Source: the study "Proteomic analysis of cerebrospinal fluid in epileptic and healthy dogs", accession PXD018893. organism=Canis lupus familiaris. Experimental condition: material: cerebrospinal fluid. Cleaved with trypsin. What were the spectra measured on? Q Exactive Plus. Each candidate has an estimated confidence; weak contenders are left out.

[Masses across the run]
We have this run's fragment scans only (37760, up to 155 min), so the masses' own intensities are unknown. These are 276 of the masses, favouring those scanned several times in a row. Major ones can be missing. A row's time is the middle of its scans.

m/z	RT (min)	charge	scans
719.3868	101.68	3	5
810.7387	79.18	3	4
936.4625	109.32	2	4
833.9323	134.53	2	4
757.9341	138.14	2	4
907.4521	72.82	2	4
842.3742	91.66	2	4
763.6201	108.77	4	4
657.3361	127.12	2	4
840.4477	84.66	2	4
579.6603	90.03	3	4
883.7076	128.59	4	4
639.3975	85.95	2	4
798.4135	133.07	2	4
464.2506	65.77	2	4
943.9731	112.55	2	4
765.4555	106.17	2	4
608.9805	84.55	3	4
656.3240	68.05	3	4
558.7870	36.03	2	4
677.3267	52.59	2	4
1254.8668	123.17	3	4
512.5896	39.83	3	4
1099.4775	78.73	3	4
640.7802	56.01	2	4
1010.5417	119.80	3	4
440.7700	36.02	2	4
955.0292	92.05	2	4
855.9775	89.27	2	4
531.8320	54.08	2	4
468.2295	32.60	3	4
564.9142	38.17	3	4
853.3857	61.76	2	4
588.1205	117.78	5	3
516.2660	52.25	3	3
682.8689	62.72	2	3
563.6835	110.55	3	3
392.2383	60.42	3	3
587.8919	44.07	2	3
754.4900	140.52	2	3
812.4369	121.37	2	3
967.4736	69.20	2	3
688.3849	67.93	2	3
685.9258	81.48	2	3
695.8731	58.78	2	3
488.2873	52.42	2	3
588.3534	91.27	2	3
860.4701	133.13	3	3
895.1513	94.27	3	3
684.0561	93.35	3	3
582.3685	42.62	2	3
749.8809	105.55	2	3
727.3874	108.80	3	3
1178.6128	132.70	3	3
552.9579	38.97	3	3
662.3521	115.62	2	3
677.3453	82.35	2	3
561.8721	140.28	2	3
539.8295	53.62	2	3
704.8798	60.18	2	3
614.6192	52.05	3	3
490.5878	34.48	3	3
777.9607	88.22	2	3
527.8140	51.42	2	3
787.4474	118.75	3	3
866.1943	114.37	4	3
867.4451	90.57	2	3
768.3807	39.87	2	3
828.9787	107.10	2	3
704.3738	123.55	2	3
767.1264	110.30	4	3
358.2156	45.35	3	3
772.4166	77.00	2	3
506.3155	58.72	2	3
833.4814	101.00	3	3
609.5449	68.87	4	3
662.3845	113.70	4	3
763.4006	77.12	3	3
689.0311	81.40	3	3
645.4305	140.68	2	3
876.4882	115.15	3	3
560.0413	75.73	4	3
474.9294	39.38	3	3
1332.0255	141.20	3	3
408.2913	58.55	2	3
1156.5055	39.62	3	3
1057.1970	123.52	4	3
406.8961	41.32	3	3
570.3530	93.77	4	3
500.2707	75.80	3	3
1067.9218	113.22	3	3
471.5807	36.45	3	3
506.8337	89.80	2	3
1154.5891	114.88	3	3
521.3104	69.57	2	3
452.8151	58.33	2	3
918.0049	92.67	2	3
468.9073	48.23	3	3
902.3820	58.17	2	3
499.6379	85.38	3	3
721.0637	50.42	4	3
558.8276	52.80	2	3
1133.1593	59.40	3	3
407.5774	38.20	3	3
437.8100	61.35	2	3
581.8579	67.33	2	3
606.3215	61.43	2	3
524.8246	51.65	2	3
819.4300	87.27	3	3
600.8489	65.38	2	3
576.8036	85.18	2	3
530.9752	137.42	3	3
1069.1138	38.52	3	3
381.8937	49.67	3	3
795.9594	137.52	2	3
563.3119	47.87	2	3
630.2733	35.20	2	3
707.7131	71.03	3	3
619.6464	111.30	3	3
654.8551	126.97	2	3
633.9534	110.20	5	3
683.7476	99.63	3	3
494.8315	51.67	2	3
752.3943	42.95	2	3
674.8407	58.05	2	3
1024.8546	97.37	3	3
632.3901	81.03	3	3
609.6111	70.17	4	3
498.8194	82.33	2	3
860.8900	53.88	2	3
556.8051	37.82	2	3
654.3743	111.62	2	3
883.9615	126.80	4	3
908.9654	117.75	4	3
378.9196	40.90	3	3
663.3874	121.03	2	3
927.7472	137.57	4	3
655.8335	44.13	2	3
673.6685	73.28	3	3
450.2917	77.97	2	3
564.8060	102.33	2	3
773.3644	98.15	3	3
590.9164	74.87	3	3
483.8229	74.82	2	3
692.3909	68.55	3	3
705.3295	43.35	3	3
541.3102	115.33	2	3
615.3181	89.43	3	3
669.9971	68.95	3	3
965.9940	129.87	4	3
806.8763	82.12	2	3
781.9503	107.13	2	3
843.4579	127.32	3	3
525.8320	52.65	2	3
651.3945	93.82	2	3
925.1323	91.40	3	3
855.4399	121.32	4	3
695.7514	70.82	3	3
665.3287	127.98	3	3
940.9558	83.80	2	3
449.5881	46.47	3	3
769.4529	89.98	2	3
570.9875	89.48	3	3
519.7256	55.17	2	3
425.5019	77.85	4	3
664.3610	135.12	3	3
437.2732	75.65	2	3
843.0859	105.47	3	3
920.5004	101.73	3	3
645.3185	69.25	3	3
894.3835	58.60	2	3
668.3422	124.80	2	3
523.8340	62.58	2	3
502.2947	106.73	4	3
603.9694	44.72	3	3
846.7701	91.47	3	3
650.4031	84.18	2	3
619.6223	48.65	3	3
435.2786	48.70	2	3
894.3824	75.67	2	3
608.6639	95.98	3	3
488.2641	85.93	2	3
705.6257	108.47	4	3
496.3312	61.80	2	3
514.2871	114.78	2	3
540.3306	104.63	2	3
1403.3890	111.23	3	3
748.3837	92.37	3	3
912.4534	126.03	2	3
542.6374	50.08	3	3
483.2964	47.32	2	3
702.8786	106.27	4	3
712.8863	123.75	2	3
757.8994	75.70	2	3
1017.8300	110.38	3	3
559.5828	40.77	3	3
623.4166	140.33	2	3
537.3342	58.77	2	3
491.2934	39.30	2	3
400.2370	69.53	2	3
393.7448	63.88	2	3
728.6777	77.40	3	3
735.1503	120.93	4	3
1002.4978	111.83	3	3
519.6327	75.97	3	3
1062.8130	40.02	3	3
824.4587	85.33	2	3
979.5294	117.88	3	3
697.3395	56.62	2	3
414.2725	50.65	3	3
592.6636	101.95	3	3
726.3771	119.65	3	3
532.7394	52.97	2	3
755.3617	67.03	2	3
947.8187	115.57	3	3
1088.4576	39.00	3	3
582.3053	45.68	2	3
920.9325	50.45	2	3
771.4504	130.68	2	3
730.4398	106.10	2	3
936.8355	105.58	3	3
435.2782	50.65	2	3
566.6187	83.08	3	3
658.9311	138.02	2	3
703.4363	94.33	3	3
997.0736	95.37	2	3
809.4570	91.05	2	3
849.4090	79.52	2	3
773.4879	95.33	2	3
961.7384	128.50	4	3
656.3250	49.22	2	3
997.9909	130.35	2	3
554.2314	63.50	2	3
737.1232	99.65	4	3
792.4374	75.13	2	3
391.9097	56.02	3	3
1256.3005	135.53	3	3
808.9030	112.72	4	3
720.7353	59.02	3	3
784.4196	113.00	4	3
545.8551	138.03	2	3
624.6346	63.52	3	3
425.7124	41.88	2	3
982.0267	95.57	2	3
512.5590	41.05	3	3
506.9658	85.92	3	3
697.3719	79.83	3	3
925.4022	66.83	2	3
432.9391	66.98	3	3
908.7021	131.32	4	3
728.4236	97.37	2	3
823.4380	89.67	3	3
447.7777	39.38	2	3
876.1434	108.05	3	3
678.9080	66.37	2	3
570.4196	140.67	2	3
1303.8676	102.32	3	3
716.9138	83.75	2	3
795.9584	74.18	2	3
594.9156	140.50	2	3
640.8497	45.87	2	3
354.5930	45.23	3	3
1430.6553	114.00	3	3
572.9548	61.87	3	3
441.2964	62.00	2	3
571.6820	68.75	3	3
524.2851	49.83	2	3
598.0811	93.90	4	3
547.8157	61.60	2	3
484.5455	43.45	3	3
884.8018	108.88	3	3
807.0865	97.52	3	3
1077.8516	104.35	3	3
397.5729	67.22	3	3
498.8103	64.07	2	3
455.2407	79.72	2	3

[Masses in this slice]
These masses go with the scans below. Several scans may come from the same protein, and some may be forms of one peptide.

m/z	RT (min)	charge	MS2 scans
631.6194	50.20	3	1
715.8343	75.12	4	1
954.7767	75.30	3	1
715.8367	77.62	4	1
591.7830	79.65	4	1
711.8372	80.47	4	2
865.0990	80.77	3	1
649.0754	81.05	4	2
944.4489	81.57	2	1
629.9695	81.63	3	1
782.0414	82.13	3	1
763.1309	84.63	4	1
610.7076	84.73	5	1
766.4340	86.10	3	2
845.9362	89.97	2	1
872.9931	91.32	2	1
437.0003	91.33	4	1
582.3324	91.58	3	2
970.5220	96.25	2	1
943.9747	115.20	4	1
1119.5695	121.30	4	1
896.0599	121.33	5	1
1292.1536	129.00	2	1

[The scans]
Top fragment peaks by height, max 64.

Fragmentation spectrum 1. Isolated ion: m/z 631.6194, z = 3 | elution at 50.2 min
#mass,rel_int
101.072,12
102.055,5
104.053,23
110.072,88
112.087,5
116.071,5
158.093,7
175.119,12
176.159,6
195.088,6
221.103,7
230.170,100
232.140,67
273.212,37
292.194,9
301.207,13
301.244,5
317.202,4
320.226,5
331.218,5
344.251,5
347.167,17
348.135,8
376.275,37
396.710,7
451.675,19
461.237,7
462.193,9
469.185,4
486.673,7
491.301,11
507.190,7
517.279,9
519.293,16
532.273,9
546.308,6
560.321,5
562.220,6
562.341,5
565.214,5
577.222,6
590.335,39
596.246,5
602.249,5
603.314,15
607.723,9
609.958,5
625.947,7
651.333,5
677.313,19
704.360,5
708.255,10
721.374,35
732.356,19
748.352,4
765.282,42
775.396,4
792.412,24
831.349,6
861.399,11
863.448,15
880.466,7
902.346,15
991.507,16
Peptide candidates:
1) [+229.1629]-TSTAMAAQHGMDDDGR (99%)
Source protein: Gelsolin (GSN, A0A8P0N6J4)
Assigned peaks:
  230.170 tag ion
  110.072 immonium H
  232.140 y2
  765.282 y7
  590.335 b4
  721.374 b5
  792.412 b6
  104.053 immonium M
  451.675 y8(2+)
  347.167 y3
  991.507 b8
  519.293 b3
  863.448 b7
  902.346 y8
  101.072 immonium Q
  175.119 y1
  491.301 a3
  708.255 y6
  462.193 y4
  158.093 y1-NH3
  507.190 y9-NH3(2+)
  625.947 parent-NH3(3+)
  195.088 internal HG
  831.349 b14(2+)
  577.222 y5
  562.341 a4
  331.218 b1
  112.087 immonium R-NH3

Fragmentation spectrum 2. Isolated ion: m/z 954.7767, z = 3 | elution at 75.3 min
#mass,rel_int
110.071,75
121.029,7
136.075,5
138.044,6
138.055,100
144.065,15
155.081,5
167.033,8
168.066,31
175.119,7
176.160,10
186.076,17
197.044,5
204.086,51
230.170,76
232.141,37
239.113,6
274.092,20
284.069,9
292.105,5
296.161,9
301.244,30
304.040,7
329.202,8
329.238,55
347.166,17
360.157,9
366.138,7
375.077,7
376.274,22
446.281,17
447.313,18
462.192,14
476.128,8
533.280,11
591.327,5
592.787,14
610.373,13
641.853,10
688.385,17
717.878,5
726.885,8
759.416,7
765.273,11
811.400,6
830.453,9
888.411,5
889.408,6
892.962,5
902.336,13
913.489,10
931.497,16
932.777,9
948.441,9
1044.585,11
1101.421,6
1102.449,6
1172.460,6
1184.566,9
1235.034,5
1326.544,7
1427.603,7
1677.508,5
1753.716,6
Peptide candidates:
1) [+229.1629]-VPFDAATLHTSTAM[+15.9949]AAQHGMDDDGR at M+2 (98%)
Source protein: Gelsolin (GSN, A0A8P0N6J4)
Assigned peaks:
  230.170 tag ion
  110.071 immonium H
  329.238 b1
  232.141 y2
  301.244 a1
  688.385 b4
  347.166 y3
  931.497 b7
  462.192 y4
  902.336 y8
  765.273 y7
  1044.585 b8
  913.489 b7-H2O
  641.853 b10(2+)
  932.777 parent-CH4SO(3+)
  830.453 b6
  948.441 parent-NH3(3+)
  726.885 b12-H2O(2+)
  1326.544 y13-CH4SO
  175.119 y1
  759.416 b5
  1172.460 y11
  1101.421 y10
  591.327 b9(2+)

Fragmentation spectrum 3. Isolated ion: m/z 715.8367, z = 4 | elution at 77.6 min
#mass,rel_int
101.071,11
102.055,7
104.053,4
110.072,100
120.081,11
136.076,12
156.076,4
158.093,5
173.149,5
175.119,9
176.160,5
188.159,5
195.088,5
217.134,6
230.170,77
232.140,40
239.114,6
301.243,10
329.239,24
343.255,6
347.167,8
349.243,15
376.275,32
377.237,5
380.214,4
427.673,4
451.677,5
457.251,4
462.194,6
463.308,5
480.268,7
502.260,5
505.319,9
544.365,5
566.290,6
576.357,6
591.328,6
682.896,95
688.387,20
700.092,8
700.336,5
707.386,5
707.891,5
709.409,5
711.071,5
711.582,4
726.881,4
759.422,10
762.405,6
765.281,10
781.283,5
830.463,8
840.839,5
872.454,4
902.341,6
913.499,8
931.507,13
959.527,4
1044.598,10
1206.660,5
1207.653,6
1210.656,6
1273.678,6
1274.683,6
Relative to scan 1, this peptide measures about 967.48 Da heavier. Recurring here: that scan's y1, y2, y3, y4, y7, y8 and y8(2+).
Peptide candidates:
1) [+229.1629]-VPFDAATLHTSTAM[+15.9949]AAQHGMDDDGR (98%)
Source protein: Gelsolin (GSN, A0A8P0N6J4)
Assigned peaks:
  110.072 immonium H
  230.170 tag ion
  232.140 y2
  329.239 b1
  688.387 b4
  931.507 b7
  101.071 immonium Q
  120.081 immonium F
  301.243 a1
  759.422 b5
  765.281 y7
  1044.598 b8
  175.119 y1
  830.463 b6
  347.167 y3
  913.499 b7-H2O
  462.194 y4
  902.341 y8
  762.405 b13-H2O(2+)
  239.114 internal HT
  591.328 b9(2+)
  195.088 internal HG
  451.677 y8(2+)
  158.093 y1-NH3
  726.881 b12-H2O(2+)
  104.053 immonium M
  711.582 parent-NH3(4+)

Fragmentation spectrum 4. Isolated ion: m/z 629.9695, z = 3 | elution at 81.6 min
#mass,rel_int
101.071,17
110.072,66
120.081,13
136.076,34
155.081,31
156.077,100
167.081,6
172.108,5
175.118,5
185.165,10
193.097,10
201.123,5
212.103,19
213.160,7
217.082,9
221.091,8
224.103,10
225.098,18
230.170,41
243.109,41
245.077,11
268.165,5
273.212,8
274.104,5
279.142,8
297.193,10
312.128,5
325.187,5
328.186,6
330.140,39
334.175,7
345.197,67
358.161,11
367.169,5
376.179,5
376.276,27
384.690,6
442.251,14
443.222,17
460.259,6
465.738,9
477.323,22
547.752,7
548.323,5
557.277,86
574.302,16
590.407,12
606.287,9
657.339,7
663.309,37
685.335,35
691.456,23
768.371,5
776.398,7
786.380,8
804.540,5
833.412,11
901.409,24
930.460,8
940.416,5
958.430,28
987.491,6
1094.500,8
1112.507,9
Peptide candidates:
1) [+229.1629]-DPDQTDGPGLGYLSSH (99%)
Source protein: Gelsolin (GSN, A0A8P0N6J4)
Assigned peaks:
  156.077 y1
  557.277 b3
  345.197 b1
  110.072 immonium H
  230.170 tag ion
  243.109 y2
  330.140 y3
  663.309 y6
  685.335 b4
  136.076 immonium Y
  155.081 internal GP
  958.430 b7
  901.409 b6
  212.103 internal GPG
  225.098 y2-H2O
  443.222 y4
  101.071 immonium Q
  442.251 b2
  833.412 y8
  193.097 internal GY-CO
  465.738 y9(2+)
  1112.507 b9
  606.287 y5
  217.082 internal TD
  930.460 y9
  786.380 b5
  221.091 internal GY
  1094.500 b9-H2O
  657.339 a4
  334.175 internal LGY
  776.398 y7
  987.491 y10
  325.187 internal GPGL
  940.416 b7-H2O
  312.128 y3-H2O
  201.123 internal LS
  268.165 internal PGL
  274.104 internal TDG
  768.371 b5-H2O

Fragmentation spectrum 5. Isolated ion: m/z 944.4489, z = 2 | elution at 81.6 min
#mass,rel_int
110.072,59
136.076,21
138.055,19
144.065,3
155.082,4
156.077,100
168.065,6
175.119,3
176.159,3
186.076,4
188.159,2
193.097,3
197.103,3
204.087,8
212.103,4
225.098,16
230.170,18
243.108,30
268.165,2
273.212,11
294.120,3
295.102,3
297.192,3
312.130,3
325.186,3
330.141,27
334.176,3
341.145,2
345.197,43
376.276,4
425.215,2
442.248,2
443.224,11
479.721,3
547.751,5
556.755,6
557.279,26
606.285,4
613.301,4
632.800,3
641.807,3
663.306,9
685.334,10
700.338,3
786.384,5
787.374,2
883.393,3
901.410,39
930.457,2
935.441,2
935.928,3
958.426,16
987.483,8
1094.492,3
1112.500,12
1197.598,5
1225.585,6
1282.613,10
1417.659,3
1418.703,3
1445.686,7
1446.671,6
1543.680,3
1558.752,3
The same neutral mass as scan 4, at another charge and at about the same time. The peaks in common include that scan's y1, y2, y3, y4, y5, y6, y9 and y10.
Peptide candidates:
1) [+229.1629]-DPDQTDGPGLGYLSSH (99%)
Source protein: Gelsolin (GSN, A0A8P0N6J4)
Assigned peaks:
  156.077 y1
  110.072 immonium H
  345.197 b1
  901.410 b6
  243.108 y2
  330.141 y3
  557.279 b3
  136.076 immonium Y
  230.170 tag ion
  225.098 y2-H2O
  958.426 b7
  1112.500 b9
  443.224 y4
  685.334 b4
  1282.613 b11
  663.306 y6
  987.483 y10
  1445.686 b12
  1446.671 y14
  1225.585 b10
  786.384 b5
  1197.598 a10
  155.082 internal GP
  606.285 y5
  212.103 internal GPG
  1094.492 b9-H2O
  312.130 y3-H2O
  1543.680 y15
  325.186 internal GPGL
  1558.752 b13
  935.928 parent-NH3(2+)
  334.176 internal LGY
  883.393 b6-H2O
  935.441 parent-H2O(2+)
  341.145 internal PDQ
  930.457 y9
  425.215 y4-H2O
  268.165 internal PGL
  442.248 b2

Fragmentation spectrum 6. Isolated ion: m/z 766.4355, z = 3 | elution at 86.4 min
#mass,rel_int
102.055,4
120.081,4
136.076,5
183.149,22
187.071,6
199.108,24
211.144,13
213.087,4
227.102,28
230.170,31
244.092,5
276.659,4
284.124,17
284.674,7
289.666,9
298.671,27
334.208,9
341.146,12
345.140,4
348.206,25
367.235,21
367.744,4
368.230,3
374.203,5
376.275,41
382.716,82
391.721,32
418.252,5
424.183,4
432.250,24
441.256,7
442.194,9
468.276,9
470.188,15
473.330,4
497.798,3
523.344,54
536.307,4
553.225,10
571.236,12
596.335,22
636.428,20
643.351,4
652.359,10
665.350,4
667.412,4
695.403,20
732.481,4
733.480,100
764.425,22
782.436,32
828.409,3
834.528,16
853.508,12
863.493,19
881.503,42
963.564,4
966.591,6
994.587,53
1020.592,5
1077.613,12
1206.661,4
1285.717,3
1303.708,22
Peptide candidates:
1) [+229.1629]-HTQVSVLPEGGETPLFK[+229.1629] (99%)
Source protein: Gelsolin (GSN, A0A8P0N6J4)
Assigned peaks:
  733.480 y4
  382.716 b5-H2O(2+)
  523.344 y2
  994.587 b7
  881.503 b6
  376.275 y1
  782.436 b5
  391.721 b5(2+)
  230.170 tag ion
  227.102 internal PE
  298.671 b3(2+)
  348.206 b4(2+)
  432.250 b6-H2O(2+)
  199.108 internal TP
  1303.708 y10
  764.425 b5-H2O
  183.149 internal LP-CO
  596.335 b3
  695.403 b4
  636.428 y3
  863.493 b6-H2O
  284.124 internal PEG
  834.528 y5
  470.188 internal PEGGE
  211.144 internal LP
  1077.613 y8
  853.508 a6
  341.146 internal PEGG
  571.236 internal PEGGET
  652.359 y10(2+)
  468.276 b2
  289.666 b3-H2O(2+)
  441.256 b6(2+)
  187.071 internal EG
  966.591 a7
  1020.592 y7
  244.092 internal EGG
  345.140 internal GGET
  667.412 a4
  963.564 y6
  643.351 y10-H2O(2+)
  1206.661 y9
  120.081 immonium F
  102.055 immonium E
  497.798 b7(2+)

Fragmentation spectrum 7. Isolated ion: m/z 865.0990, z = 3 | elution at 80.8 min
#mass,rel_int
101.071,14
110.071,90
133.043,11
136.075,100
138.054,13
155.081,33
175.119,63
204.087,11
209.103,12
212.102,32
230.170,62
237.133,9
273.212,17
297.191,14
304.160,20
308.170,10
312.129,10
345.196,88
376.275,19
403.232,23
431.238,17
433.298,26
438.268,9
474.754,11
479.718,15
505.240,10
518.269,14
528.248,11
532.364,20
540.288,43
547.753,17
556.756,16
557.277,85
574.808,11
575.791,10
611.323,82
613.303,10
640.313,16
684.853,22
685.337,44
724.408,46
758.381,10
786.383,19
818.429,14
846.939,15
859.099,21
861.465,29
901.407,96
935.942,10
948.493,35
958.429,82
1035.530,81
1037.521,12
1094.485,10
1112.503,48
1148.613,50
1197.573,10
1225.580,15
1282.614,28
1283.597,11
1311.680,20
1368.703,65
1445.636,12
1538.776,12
Relative to scan 4, this peptide measures about 705.39 Da heavier. Recurring here: scan 4's b1, b3, b4, b5, b6, b7 and b9. Shifted by that mass: scan 4's y1 to 861.465 (y7 here), y2 to 948.493 (y8 here), y3 to 1035.530 (y9 here), y4 to 1148.613 (y10 here), y5 to 1311.680 (y11 here).
Peptide candidates:
1) [+229.1629]-DPDQTDGPGLGYLSSHIAHVER (99%)
Source protein: Gelsolin (GSN, A0A8P0N6J4)
Assigned peaks:
  136.075 immonium Y
  901.407 b6
  110.071 immonium H
  345.196 b1
  557.277 b3
  958.429 b7
  611.323 y5
  1035.530 y9
  1368.703 y12
  175.119 y1
  230.170 tag ion
  1148.613 y10
  1112.503 b9
  724.408 y6
  685.337 b4
  540.288 y4
  948.493 y8
  155.081 internal GP
  212.102 internal GPG
  861.465 y7
  1282.614 b11
  403.232 y3
  684.853 y12(2+)
  859.099 parent-H2O(3+)
  1311.680 y11
  304.160 y2
  786.383 b5
  431.238 y7(2+)
  846.939 y16(2+)
  1225.580 b10
  818.429 y15(2+)
  101.071 immonium Q
  518.269 y9(2+)
  209.103 internal AH
  474.754 y8(2+)
  574.808 y10(2+)
  308.170 internal AHV
  312.129 internal SSH
  1094.485 b9-H2O
  758.381 a5
  237.133 internal HV

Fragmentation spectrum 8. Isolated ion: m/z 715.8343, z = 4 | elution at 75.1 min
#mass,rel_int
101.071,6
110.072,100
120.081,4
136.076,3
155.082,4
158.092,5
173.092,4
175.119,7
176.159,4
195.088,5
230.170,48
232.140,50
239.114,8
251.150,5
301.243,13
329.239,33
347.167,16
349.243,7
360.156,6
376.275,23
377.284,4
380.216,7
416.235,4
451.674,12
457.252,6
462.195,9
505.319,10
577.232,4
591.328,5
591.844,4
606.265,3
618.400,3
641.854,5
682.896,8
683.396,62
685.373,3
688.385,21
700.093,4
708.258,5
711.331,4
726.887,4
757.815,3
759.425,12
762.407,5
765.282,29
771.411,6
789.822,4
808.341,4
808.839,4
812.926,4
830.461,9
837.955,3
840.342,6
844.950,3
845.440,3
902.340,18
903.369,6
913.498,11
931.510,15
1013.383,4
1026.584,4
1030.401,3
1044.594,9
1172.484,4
Same precursor as scan 3, but 2 min earlier. Recurring here: that scan's b9(2+), y1, y2, y3, y4, y7, y8 and y8(2+).
Peptide candidates:
1) [+229.1629]-VPFDAATLHTSTAM[+15.9949]AAQHGMDDDGR (99%)
Source protein: Gelsolin (GSN, A0A8P0N6J4)
Assigned peaks:
  110.072 immonium H
  232.140 y2
  230.170 tag ion
  329.239 b1
  765.282 y7
  688.385 b4
  902.340 y8
  347.167 y3
  931.510 b7
  301.243 a1
  451.674 y8(2+)
  759.425 b5
  913.498 b7-H2O
  830.461 b6
  1044.594 b8
  462.195 y4
  239.114 internal HT
  175.119 y1
  101.071 immonium Q
  771.411 b13(2+)
  360.156 internal PFD
  840.342 y16(2+)
  158.092 y1-NH3
  762.407 b13-H2O(2+)
  708.258 y6
  641.854 b10(2+)
  251.150 internal LH
  591.328 b9(2+)
  195.088 internal HG
  808.839 y16-CH4SO(2+) M+1
  726.887 b12-H2O(2+)
  1026.584 b8-H2O
  1013.383 y9-NH3
  1172.484 y11
  120.081 immonium F
  173.092 internal AT
  808.341 y16-CH4SO(2+)
  789.822 y15(2+)
  711.331 parent-H2O(4+)
  155.082 internal AT-H2O
  685.373 b11(2+)
  757.815 y15-CH4SO(2+)
  1030.401 y9

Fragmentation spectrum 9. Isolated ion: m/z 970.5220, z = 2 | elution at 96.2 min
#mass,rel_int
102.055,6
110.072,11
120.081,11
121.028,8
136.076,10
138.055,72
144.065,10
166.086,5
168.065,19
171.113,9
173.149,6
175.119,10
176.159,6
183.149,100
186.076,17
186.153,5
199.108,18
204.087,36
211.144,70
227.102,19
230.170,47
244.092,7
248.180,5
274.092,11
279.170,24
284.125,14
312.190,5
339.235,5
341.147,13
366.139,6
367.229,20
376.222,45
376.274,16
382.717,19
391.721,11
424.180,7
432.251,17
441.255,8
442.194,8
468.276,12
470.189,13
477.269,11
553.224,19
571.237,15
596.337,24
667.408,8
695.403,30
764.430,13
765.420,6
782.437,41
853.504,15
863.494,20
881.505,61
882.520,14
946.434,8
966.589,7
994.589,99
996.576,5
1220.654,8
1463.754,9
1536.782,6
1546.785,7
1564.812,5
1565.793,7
Compared with scan 6, the neutral mass is about 357.26 Da lighter. Recurring here: that scan's b2, b3, b4, b5, b6 and b7. Moved by the same mass: that scan's y2 to 166.086 (y1 here), y3 to 279.170 (y2 here), y4 to 376.222 (y3 here), y5 to 477.269 (y4 here).
Peptide candidates:
1) [+229.1629]-HTQVSVLPEGGETPLF (99%)
Source protein: Gelsolin (GSN, A0A8P0N6J4)
Assigned peaks:
  994.589 b7
  881.505 b6
  230.170 tag ion
  376.222 y3
  782.437 b5
  695.403 b4
  279.170 y2
  596.337 b3
  863.494 b6-H2O
  367.229 b1
  853.504 a6
  571.237 internal PEGGET
  284.125 internal PEG
  764.430 b5-H2O
  470.189 internal PEGGE
  341.147 internal PEGG
  468.276 b2
  120.081 immonium F
  477.269 y4
  110.072 immonium H
  1463.754 b12
  667.408 a4
  966.589 a7
  244.092 internal EGG
  102.055 immonium E
  166.086 y1
  339.235 a1
  312.190 internal TPL
  1564.812 b13

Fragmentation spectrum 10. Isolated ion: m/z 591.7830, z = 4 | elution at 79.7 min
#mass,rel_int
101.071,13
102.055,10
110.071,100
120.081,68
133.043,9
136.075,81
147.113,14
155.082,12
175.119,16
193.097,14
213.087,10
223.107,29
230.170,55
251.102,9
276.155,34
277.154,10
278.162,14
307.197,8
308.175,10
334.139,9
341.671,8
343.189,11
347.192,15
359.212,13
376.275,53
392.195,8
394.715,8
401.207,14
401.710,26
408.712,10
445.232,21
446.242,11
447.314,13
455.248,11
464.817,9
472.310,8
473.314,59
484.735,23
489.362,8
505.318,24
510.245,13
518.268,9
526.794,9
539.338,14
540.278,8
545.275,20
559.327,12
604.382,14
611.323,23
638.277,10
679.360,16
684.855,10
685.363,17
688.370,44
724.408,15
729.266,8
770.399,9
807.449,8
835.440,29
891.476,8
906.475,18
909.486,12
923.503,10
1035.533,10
Relative to scan 7, the neutral mass is about 229.17 Da lighter. Shared peaks include scan 7's y1, y5, y6, y9, y9(2+) and y12(2+). Moved by the same mass: scan 7's b7 to 729.266.
Peptide candidates:
1) DPDQTDGPGLGYLSSHIAHVER (90%)
Source protein: Gelsolin (GSN, A0A8P0N6J4)
Assigned peaks:
  110.071 immonium H
  136.075 immonium Y
  611.323 y5
  685.363 y12(2+) M+1
  175.119 y1
  724.408 y6
  101.071 immonium Q
  684.855 y12(2+)
  102.055 immonium E
  213.087 b2
  1035.533 y9
  518.268 y9(2+)
  729.266 b7

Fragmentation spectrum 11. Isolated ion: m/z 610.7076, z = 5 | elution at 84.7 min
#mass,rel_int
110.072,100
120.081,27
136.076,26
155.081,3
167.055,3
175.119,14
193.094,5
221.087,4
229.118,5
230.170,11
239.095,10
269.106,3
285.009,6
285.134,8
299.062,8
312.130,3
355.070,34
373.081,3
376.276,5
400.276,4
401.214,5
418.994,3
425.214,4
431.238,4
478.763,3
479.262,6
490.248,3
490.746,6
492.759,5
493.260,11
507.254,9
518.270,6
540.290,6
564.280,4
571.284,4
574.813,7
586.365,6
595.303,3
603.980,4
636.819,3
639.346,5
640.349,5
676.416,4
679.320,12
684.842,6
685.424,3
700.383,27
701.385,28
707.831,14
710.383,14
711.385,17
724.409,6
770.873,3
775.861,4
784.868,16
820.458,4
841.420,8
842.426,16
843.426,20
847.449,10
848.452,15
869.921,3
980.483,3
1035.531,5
Relative to scan 7, the neutral mass is about 456.23 Da heavier. Recurring here: that scan's y1, y4, y6, y7(2+), y9, y9(2+) and y10(2+).
Peptide candidates:
1) [+229.1629]-NWRDPDQTDGPGLGYLSSHIAHVER (99%)
Source protein: Gelsolin (GSN, A0A8P0N6J4)
Assigned peaks:
  110.072 immonium H
  136.076 immonium Y
  784.868 b12(2+)
  707.831 b10(2+)
  175.119 y1
  679.320 b9(2+)
  230.170 tag ion
  507.254 b6(2+)
  574.813 y10(2+)
  518.270 y9(2+)
  724.409 y6
  540.290 y4
  229.118 internal VE
  401.214 b4(2+)
  1035.531 y9
  425.214 internal LSSH
  571.284 b7(2+)
  431.238 y7(2+)
  775.861 b12-H2O(2+)
  155.081 internal GP
  869.921 b14(2+)
  312.130 internal SSH

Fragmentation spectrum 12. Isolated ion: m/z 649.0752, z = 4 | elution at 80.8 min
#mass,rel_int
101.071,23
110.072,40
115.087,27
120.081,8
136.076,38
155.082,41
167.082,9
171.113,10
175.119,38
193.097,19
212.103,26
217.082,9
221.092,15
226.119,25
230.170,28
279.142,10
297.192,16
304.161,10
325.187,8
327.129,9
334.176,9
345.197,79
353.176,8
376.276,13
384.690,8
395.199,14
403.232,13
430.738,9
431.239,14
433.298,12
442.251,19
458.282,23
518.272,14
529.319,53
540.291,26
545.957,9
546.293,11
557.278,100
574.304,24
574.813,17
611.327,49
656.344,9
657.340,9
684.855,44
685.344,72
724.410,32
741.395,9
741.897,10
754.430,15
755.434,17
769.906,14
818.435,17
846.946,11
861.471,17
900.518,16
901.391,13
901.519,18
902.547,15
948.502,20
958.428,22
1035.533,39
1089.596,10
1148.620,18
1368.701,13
The same neutral mass as scan 7, in a different charge state and at about the same time. The peaks in common include scan 7's y9, y9(2+), y10, y10(2+), y12, y12(2+), y15(2+) and y16(2+).
Peptide candidates:
1) [+229.1629]-DPDQTDGPGLGYLSSHIAHVER (99%)
Source protein: Gelsolin (GSN, A0A8P0N6J4)
Assigned peaks:
  557.278 b3
  345.197 b1
  611.327 y5
  684.855 y12(2+)
  155.082 internal GP
  110.072 immonium H
  1035.533 y9
  136.076 immonium Y
  175.119 y1
  724.410 y6
  230.170 tag ion
  212.103 internal GPG
  540.291 y4
  101.071 immonium Q
  958.428 b7
  948.502 y8
  442.251 b2
  193.097 internal GY-CO
  1148.620 y10
  861.471 y7
  574.813 y10(2+)
  818.435 y15(2+)
  221.092 internal GY
  769.906 y14(2+)
  431.239 y7(2+)
  518.272 y9(2+)
  403.232 y3
  1368.701 y12
  546.293 y15(3+) M+1
  846.946 y16(2+)
  171.113 internal GL
  304.161 y2
  741.897 y13(2+) M+1
  217.082 internal TD
  741.395 y13(2+)
  545.957 y15(3+)
  656.344 y11(2+)
  327.129 internal DGPG
  334.176 internal LGY
  325.187 internal GPGL

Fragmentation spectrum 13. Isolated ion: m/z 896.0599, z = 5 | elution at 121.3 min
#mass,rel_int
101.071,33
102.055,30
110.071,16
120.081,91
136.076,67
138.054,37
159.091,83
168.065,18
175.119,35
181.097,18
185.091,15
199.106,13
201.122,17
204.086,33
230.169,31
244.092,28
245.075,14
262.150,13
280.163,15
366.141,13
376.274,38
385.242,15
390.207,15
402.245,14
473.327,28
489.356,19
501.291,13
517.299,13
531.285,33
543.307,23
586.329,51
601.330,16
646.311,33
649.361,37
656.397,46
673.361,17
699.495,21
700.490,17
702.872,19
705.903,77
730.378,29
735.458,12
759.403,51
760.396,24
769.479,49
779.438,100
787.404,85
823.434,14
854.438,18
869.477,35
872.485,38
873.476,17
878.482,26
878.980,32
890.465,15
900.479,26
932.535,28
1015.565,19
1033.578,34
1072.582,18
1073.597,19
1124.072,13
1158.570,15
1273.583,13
Peptide candidates:
1) [+229.1629]-QGQIIYTWQGAQSTQDEVAASAILTAQLDEELGGSPVQSR at M+1 (85%)
Source protein: Gelsolin (GSN, A0A8P0N6J4)
Assigned peaks:
  787.404 y8
  159.091 immonium W
  136.076 immonium Y
  586.329 y5
  769.479 b5
  656.397 b4
  175.119 y1
  1033.578 b7
  101.071 immonium Q
  230.169 tag ion
  102.055 immonium E
  730.378 y7
  932.535 b6
  900.479 y9
  543.307 b3
  1015.565 b7-H2O
  673.361 y6
  390.207 y3
  1158.570 y11
  385.242 internal SAIL
  1273.583 y12
  262.150 y2

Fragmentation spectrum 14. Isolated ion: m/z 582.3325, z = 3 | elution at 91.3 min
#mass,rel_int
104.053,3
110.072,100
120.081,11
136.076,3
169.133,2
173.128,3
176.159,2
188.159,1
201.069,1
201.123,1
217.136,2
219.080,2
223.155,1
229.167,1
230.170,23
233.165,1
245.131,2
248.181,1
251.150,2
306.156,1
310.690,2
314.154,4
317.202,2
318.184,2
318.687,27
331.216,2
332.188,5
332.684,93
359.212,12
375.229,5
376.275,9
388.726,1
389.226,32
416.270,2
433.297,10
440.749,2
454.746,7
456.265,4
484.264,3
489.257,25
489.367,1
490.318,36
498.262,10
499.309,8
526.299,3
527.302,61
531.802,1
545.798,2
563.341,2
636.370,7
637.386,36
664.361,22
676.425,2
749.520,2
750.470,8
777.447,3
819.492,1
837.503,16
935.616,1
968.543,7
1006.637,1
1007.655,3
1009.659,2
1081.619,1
Peptide candidates:
1) [+229.1629]-EPAHLMSLFGGK[+229.1629] (99%)
Source protein: Gelsolin (GSN, A0A8P0N6J4)
Assigned peaks:
  110.072 immonium H
  332.684 b4(2+)
  527.302 b3
  490.318 y3
  637.386 y4
  389.226 b5(2+)
  489.257 b7-H2O(2+)
  230.170 tag ion
  664.361 b4
  837.503 y6
  359.212 b1
  120.081 immonium F
  433.297 y2
  498.262 b7(2+)
  376.275 y1
  750.470 y5
  499.309 a3
  636.370 a4
  968.543 y7
  454.746 b6(2+)
  456.265 b2
  777.447 b5
  104.053 immonium M
  173.128 internal SL-CO
  416.270 y2-NH3
  217.136 internal LM-CO
  219.080 internal MS
  545.798 b8-H2O(2+)
  245.131 internal LM
  331.216 a1
  251.150 internal HL
  201.123 internal SL
  306.156 internal PAH
  1081.619 y8
  819.492 y6-H2O
  223.155 internal HL-CO
  201.069 internal MS-H2O

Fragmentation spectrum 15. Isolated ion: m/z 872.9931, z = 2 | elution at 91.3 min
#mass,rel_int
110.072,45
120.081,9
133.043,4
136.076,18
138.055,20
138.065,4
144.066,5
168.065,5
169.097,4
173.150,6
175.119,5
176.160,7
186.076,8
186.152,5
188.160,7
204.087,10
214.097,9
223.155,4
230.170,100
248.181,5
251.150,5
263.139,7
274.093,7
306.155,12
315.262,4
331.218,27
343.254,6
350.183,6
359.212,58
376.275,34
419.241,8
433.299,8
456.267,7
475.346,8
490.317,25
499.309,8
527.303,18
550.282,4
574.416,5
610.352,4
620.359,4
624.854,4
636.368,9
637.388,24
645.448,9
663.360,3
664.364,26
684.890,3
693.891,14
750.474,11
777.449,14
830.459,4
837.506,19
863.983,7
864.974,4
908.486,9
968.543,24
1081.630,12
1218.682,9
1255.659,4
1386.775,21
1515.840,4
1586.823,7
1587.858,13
Same neutral mass as scan 14, in a different charge state and at about the same time. Shared peaks include scan 14's y1, y2, y3, y4, y5, y6, y7 and y8.
Peptide candidates:
1) [+229.1629]-EPAHLMSLFGGK[+229.1629] (99%)
Source protein: Gelsolin (GSN, A0A8P0N6J4)
Assigned peaks:
  230.170 tag ion
  359.212 b1
  110.072 immonium H
  376.275 y1
  331.218 a1
  664.364 b4
  490.317 y3
  968.543 y7
  637.388 y4
  1386.775 y11
  837.506 y6
  527.303 b3
  693.891 y11(2+)
  777.449 b5
  306.155 internal PAH
  1081.630 y8
  750.474 y5
  636.368 y10-H2O(2+)
  120.081 immonium F
  908.486 b6
  1218.682 y9
  433.299 y2
  499.309 a3
  419.241 internal PAHL
  863.983 parent-H2O(2+)
  456.267 b2
  251.150 internal HL
  169.097 internal PA
  620.359 y4-NH3
  223.155 internal HL-CO
  1255.659 b9
  550.282 internal PAHLM
  684.890 y11-H2O(2+)

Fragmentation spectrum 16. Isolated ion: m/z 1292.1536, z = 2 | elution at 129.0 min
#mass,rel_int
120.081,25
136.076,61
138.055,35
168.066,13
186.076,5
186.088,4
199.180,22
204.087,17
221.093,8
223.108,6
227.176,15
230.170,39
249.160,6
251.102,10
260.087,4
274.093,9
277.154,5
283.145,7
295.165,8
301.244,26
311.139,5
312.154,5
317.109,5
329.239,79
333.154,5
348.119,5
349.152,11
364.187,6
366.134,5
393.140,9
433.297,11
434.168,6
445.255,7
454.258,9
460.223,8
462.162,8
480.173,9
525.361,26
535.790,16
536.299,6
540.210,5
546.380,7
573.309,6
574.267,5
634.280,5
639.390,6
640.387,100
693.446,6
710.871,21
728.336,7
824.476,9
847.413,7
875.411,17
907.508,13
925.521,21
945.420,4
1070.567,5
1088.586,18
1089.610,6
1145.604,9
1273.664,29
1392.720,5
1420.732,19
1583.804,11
Peptide candidates:
1) [+229.1629]-VPVDPSTYGQFYGGDSYIILY (90%)
Source protein: Gelsolin (GSN, A0A8P0N6J4)
Assigned peaks:
  640.387 b4
  329.239 b1
  136.076 immonium Y
  230.170 tag ion
  1273.664 b10
  301.244 a1
  525.361 b3
  120.081 immonium F
  199.180 internal II-CO
  925.521 b7
  1420.732 b11
  1088.586 b8
  227.176 internal II
  907.508 b7-H2O
  349.152 internal YGQ
  1583.804 b12
  251.102 internal SY
  1145.604 b9
  824.476 b6
  393.140 internal YGGD
  295.165 y2
  221.093 internal YG
  283.145 internal FY-CO
  364.187 internal SYI
  223.108 internal SY-CO
  317.109 internal GGDS
  1070.567 b8-H2O
  333.154 internal GQF
  312.154 internal PVD
  311.139 internal FY
  634.280 internal PSTYGQ
  277.154 y2-H2O
  186.088 internal GQ
  260.087 internal GDS

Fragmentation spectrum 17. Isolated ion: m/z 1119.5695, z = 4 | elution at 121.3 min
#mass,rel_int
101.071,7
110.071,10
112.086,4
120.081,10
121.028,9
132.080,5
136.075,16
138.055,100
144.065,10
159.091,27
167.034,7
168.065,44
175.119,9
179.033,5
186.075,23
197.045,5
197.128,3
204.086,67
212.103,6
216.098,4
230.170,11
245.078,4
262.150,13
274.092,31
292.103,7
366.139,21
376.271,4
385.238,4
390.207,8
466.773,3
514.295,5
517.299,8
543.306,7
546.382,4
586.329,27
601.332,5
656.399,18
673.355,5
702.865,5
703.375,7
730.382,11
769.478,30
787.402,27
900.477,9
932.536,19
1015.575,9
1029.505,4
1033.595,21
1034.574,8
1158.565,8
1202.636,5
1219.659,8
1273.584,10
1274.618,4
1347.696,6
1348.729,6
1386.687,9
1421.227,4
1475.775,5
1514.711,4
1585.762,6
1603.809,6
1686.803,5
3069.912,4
Peptide candidates:
1) [+229.1629]-QGQIIYTWQGAQSTQDEVAASAILTAQLDEELGGSPVQSR (99%)
Source protein: Gelsolin (GSN, A0A8P0N6J4)
Assigned peaks:
  769.478 b5
  586.329 y5
  159.091 immonium W
  787.402 y8
  1033.595 b7
  932.536 b6
  656.399 b4
  136.075 immonium Y
  262.150 y2
  230.170 tag ion
  730.382 y7
  1273.584 y12
  900.477 y9
  1015.575 b7-H2O
  1386.687 y13
  175.119 y1
  1158.565 y11
  390.207 y3
  1219.659 b8
  543.306 b3
  101.071 immonium Q
  1585.762 y15
  1347.696 b9
  1603.809 b12
  1686.803 y16
  1202.636 b8-NH3
  1475.775 b11
  673.355 y6
  1514.711 y14
  112.086 immonium R-NH3

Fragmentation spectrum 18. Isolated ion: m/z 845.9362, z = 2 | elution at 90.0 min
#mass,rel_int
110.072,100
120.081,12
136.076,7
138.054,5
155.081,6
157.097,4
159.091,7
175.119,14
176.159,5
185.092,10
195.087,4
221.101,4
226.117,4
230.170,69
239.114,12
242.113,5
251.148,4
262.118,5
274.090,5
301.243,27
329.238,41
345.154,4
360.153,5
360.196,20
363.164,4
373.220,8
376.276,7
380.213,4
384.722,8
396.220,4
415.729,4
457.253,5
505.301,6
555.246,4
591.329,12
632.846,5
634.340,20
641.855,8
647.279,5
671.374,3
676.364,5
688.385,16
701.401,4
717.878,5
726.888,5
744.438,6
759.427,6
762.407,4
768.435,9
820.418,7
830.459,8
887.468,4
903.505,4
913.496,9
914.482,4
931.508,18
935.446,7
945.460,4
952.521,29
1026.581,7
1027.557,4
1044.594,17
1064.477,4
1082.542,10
Against scan 8, the neutral mass is about 1169.45 Da lighter. Recurring here: that scan's b1, b4, b5, b6, b7, b8, b9(2+) and b10(2+).
Peptide candidates:
1) [+229.1629]-VPFDAATLHTSTAM (99%)
Source protein: Gelsolin (GSN, A0A8P0N6J4)
Assigned peaks:
  110.072 immonium H
  230.170 tag ion
  329.238 b1
  301.243 a1
  931.508 b7
  1044.594 b8
  688.385 b4
  120.081 immonium F
  591.329 b9(2+)
  239.114 internal HT
  913.496 b7-H2O
  641.855 b10(2+)
  830.459 b6
  1026.581 b8-H2O
  759.427 b5
  676.364 b11-H2O(2+)
  726.888 b12-H2O(2+)
  360.153 internal PFD
  632.846 b10-H2O(2+)
  647.279 y6
  762.407 b13-H2O(2+)
  221.101 internal HT-H2O
  251.148 internal LH

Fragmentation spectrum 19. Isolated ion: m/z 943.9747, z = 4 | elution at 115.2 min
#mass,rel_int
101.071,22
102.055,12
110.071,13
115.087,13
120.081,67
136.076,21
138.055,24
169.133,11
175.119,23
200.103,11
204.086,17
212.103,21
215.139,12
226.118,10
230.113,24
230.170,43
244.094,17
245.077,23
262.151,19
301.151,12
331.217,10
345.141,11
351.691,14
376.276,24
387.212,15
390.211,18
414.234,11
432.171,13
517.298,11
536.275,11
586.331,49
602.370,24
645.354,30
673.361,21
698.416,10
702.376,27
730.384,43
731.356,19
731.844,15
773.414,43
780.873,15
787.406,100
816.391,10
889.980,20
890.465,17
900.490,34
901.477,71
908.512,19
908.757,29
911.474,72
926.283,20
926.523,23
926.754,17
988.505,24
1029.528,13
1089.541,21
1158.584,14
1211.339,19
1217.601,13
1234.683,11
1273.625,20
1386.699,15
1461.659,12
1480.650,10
Against scan 17, the neutral mass is about 702.38 Da lighter. The peaks in common include scan 17's y3, y5, y6, y7, y8, y9, y11 and y13. Moved by the same mass: scan 17's b7 to 331.217 (b1 here).
Peptide candidates:
1) [+229.1629]-TWQGAQSTQDEVAASAILTAQLDEELGGSPVQSR (99%)
Source protein: Gelsolin (GSN, A0A8P0N6J4)
Assigned peaks:
  787.406 y8
  901.477 b6
  586.331 y5
  230.170 tag ion
  773.414 b5
  730.384 y7
  900.490 y9
  645.354 b3
  702.376 b4
  230.113 internal TQ
  988.505 b7
  245.077 internal DE
  175.119 y1
  101.071 immonium Q
  1089.541 b8
  212.103 internal TQ-H2O
  673.361 y6
  262.151 y2
  390.211 y3
  244.094 internal QD
  1386.699 y13
  1158.584 y11
  1217.601 b9
  1029.528 y10
  432.171 internal STQD
  301.151 internal TAQ
  102.055 immonium E
  215.139 internal LT
  200.103 internal AQ
  345.141 internal TQD
  414.234 internal LTAQ
  517.298 b2
  331.217 b1

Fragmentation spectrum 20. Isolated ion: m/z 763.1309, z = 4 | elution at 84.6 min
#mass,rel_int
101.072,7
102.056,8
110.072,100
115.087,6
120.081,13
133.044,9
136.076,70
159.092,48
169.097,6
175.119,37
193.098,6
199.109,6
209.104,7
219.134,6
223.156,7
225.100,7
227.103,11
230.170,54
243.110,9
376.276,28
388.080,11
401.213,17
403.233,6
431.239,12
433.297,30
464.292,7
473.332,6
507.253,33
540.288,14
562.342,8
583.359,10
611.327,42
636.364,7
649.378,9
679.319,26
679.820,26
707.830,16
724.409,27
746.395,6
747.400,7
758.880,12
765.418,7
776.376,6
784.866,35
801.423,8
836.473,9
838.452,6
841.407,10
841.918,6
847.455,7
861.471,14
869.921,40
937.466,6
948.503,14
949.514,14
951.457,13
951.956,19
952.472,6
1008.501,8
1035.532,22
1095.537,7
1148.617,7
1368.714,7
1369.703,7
Same neutral mass as scan 11, at another charge and at about the same time. Shared peaks include that scan's b10(2+), b12(2+), b14(2+), y1, y4, y6, y7(2+) and y9.
Peptide candidates:
1) [+229.1629]-NWRDPDQTDGPGLGYLSSHIAHVER (99%)
Source protein: Gelsolin (GSN, A0A8P0N6J4)
Assigned peaks:
  110.072 immonium H
  136.076 immonium Y
  230.170 tag ion
  159.092 immonium W
  611.327 y5
  869.921 b14(2+)
  175.119 y1
  784.866 b12(2+)
  507.253 b6(2+)
  724.409 y6
  679.820 b9(2+) M+1
  679.319 b9(2+)
  1035.532 y9
  951.956 b15(2+) M+1
  401.213 b4(2+)
  707.830 b10(2+)
  949.514 y8 M+1
  540.288 y4
  948.503 y8
  861.471 y7
  951.457 b15(2+)
  431.239 y7(2+)
  758.880 parent-NH3(4+)
  841.407 b13(2+)
  801.423 b4
  102.056 immonium E
  101.072 immonium Q
  1368.714 y12
  225.100 internal SH
  209.104 internal AH
  1148.617 y10
  403.233 y3

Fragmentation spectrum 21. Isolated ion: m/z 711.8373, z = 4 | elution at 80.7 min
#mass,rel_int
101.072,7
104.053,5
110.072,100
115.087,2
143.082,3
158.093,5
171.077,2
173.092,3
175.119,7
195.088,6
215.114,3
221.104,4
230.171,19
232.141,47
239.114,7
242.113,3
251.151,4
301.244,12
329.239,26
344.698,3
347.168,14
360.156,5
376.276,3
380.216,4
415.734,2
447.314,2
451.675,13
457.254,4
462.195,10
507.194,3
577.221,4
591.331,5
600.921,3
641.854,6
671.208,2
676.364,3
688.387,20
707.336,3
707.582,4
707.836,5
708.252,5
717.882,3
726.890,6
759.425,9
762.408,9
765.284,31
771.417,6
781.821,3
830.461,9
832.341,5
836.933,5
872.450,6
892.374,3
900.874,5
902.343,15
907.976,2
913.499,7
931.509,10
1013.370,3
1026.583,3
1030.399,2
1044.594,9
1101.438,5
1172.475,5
Relative to scan 8, this peptide measures about 15.99 Da lighter. Shared peaks include that scan's y2, y3, y4, y7, y8, y8(2+), y9 and y11. Moved by the same mass, divided by the ion's charge: that scan's y15(2+) to 781.821, y16(2+) to 832.341.
Peptide candidates:
1) [+229.1629]-VPFDAATLHTSTAMAAQHGMDDDGR (99%)
Source protein: Gelsolin (GSN, A0A8P0N6J4)
Assigned peaks:
  110.072 immonium H
  232.141 y2
  765.284 y7
  329.239 b1
  688.387 b4
  230.171 tag ion
  902.343 y8
  347.168 y3
  451.675 y8(2+)
  301.244 a1
  931.509 b7
  462.195 y4
  762.408 b13-H2O(2+)
  759.425 b5
  830.461 b6
  1044.594 b8
  239.114 internal HT
  101.072 immonium Q
  913.499 b7-H2O
  175.119 y1
  771.417 b13(2+)
  872.450 b15(2+)
  726.890 b12-H2O(2+)
  195.088 internal HG
  641.854 b10(2+)
  832.341 y16(2+)
  591.331 b9(2+)
  836.933 b14(2+)
  158.093 y1-NH3
  360.156 internal PFD
  104.053 immonium M
  1101.438 y10
  707.836 parent-NH3(4+) M+1
  900.874 y17(2+)
  1172.475 y11
  577.221 y5
  707.582 parent-NH3(4+)
  221.104 internal HT-H2O
  251.151 internal LH
  1026.583 b8-H2O
  781.821 y15(2+)
  507.194 y9-NH3(2+)
  676.364 b11-H2O(2+)
  173.092 internal AT
  143.082 internal AA
  215.114 y2-NH3
  1013.370 y9-NH3
  600.921 y17(3+)
  707.336 parent-H2O(4+)
  1030.399 y9
  115.087 internal AA-CO
  907.976 b16(2+)

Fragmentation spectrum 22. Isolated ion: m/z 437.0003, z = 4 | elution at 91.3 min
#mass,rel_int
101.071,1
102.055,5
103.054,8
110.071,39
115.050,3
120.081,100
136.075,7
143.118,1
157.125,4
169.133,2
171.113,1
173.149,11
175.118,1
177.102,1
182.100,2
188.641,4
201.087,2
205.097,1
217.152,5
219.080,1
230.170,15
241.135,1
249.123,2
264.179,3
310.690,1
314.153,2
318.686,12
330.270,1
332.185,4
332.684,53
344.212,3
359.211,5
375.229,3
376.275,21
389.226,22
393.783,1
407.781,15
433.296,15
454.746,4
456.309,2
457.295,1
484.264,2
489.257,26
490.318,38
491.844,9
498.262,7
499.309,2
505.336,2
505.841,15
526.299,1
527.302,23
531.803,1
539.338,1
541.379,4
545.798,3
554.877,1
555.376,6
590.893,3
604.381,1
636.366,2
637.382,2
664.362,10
The same neutral mass as scan 15, in a different charge state and at about the same time. The peaks in common include scan 15's b1, b3, b4, y1, y2, y3 and y4.
Peptide candidates:
1) [+229.1629]-EPAHLMSLFGGK[+229.1629] (99%)
Source protein: Gelsolin (GSN, A0A8P0N6J4)
Assigned peaks:
  120.081 immonium F
  332.684 b4(2+)
  110.071 immonium H
  490.318 y3
  489.257 b7-H2O(2+)
  527.302 b3
  389.226 b5(2+)
  376.275 y1
  230.170 tag ion
  433.296 y2
  664.362 b4
  498.262 b7(2+)
  102.055 immonium E
  217.152 y2(2+)
  359.211 b1
  454.746 b6(2+)
  188.641 y1(2+)
  545.798 b8-H2O(2+)
  115.050 internal GG
  636.366 a4
  499.309 a3
  637.382 y4
  219.080 internal MS
  205.097 internal FG
  177.102 internal FG-CO

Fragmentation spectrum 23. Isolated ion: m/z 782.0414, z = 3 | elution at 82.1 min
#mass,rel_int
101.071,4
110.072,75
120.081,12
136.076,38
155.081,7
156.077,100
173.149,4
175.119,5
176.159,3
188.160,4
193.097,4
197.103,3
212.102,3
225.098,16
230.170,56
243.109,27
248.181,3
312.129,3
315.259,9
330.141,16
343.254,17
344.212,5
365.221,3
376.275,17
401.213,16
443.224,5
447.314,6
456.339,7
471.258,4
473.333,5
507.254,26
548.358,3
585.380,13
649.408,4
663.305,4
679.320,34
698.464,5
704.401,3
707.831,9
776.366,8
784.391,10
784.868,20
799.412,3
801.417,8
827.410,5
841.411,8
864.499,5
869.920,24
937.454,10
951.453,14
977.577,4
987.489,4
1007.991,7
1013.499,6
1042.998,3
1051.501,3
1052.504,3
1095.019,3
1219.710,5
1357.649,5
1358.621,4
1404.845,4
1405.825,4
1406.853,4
Compared with scan 4, this peptide measures about 456.22 Da heavier. Shared peaks include that scan's y1, y2, y3, y4, y6 and y10. Moved by the same mass: scan 4's b1 to 801.417 (b4 here), b3 to 1013.499 (b6 here).
Peptide candidates:
1) [+229.1629]-NWRDPDQTDGPGLGYLSSH (99%)
Source protein: Gelsolin (GSN, A0A8P0N6J4)
Assigned peaks:
  156.077 y1
  110.072 immonium H
  230.170 tag ion
  136.076 immonium Y
  679.320 b9(2+)
  243.109 y2
  507.254 b6(2+)
  869.920 b14(2+)
  784.868 b12(2+)
  401.213 b4(2+)
  330.141 y3
  225.098 y2-H2O
  951.453 b15(2+)
  784.391 b4-NH3
  707.831 b10(2+)
  841.411 b13(2+)
  801.417 b4
  776.366 parent-NH3(3+)
  1007.991 b16(2+)
  155.081 internal GP
  1013.499 b6
  443.224 y4
  344.212 b1
  987.489 y10
  101.071 immonium Q
  663.305 y6
  1042.998 b17-NH3(2+)
  1051.501 b17(2+)
  312.129 y3-H2O
  212.102 internal GPG
  1095.019 b18(2+)

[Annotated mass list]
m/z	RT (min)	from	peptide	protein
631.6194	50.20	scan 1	[+229.1629]-TSTAMAAQHGMDDDGR	GSN
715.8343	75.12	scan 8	[+229.1629]-VPFDAATLHTSTAM[+15.9949]AAQHGMDDDGR	GSN
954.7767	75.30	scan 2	[+229.1629]-VPFDAATLHTSTAM[+15.9949]AAQHGMDDDGR at M+2	GSN
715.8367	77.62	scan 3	[+229.1629]-VPFDAATLHTSTAM[+15.9949]AAQHGMDDDGR	GSN
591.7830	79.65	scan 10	DPDQTDGPGLGYLSSHIAHVER	GSN
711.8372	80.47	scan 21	[+229.1629]-VPFDAATLHTSTAMAAQHGMDDDGR	GSN
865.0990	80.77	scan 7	[+229.1629]-DPDQTDGPGLGYLSSHIAHVER	GSN
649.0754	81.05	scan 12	[+229.1629]-DPDQTDGPGLGYLSSHIAHVER	GSN
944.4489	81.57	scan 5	[+229.1629]-DPDQTDGPGLGYLSSH	GSN
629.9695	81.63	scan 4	[+229.1629]-DPDQTDGPGLGYLSSH	GSN
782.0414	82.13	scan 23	[+229.1629]-NWRDPDQTDGPGLGYLSSH	GSN
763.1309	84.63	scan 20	[+229.1629]-NWRDPDQTDGPGLGYLSSHIAHVER	GSN
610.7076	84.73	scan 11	[+229.1629]-NWRDPDQTDGPGLGYLSSHIAHVER	GSN
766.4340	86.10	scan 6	[+229.1629]-HTQVSVLPEGGETPLFK[+229.1629]	GSN
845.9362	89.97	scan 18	[+229.1629]-VPFDAATLHTSTAM	GSN
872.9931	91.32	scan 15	[+229.1629]-EPAHLMSLFGGK[+229.1629]	GSN
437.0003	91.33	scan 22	[+229.1629]-EPAHLMSLFGGK[+229.1629]	GSN
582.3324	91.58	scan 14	[+229.1629]-EPAHLMSLFGGK[+229.1629]	GSN
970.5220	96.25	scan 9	[+229.1629]-HTQVSVLPEGGETPLF	GSN
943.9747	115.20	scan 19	[+229.1629]-TWQGAQSTQDEVAASAILTAQLDEELGGSPVQSR	GSN
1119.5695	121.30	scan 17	[+229.1629]-QGQIIYTWQGAQSTQDEVAASAILTAQLDEELGGSPVQSR	GSN
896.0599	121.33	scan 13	[+229.1629]-QGQIIYTWQGAQSTQDEVAASAILTAQLDEELGGSPVQSR at M+1	GSN
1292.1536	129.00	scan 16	[+229.1629]-VPVDPSTYGQFYGGDSYIILY	GSN

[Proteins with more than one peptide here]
- Scans 1, 2, 3, 4, 5, 6, 7, 8, 9, 10, 11, 12, 13, 14, 15, 16, 17, 18, 19, 20, 21, 22 and 23: 13 peptides of Gelsolin (GSN, A0A8P0N6J4). These scans cover residues 371-387, 392-441, 455-475, 483-522 and 528-539 of its 779 residues.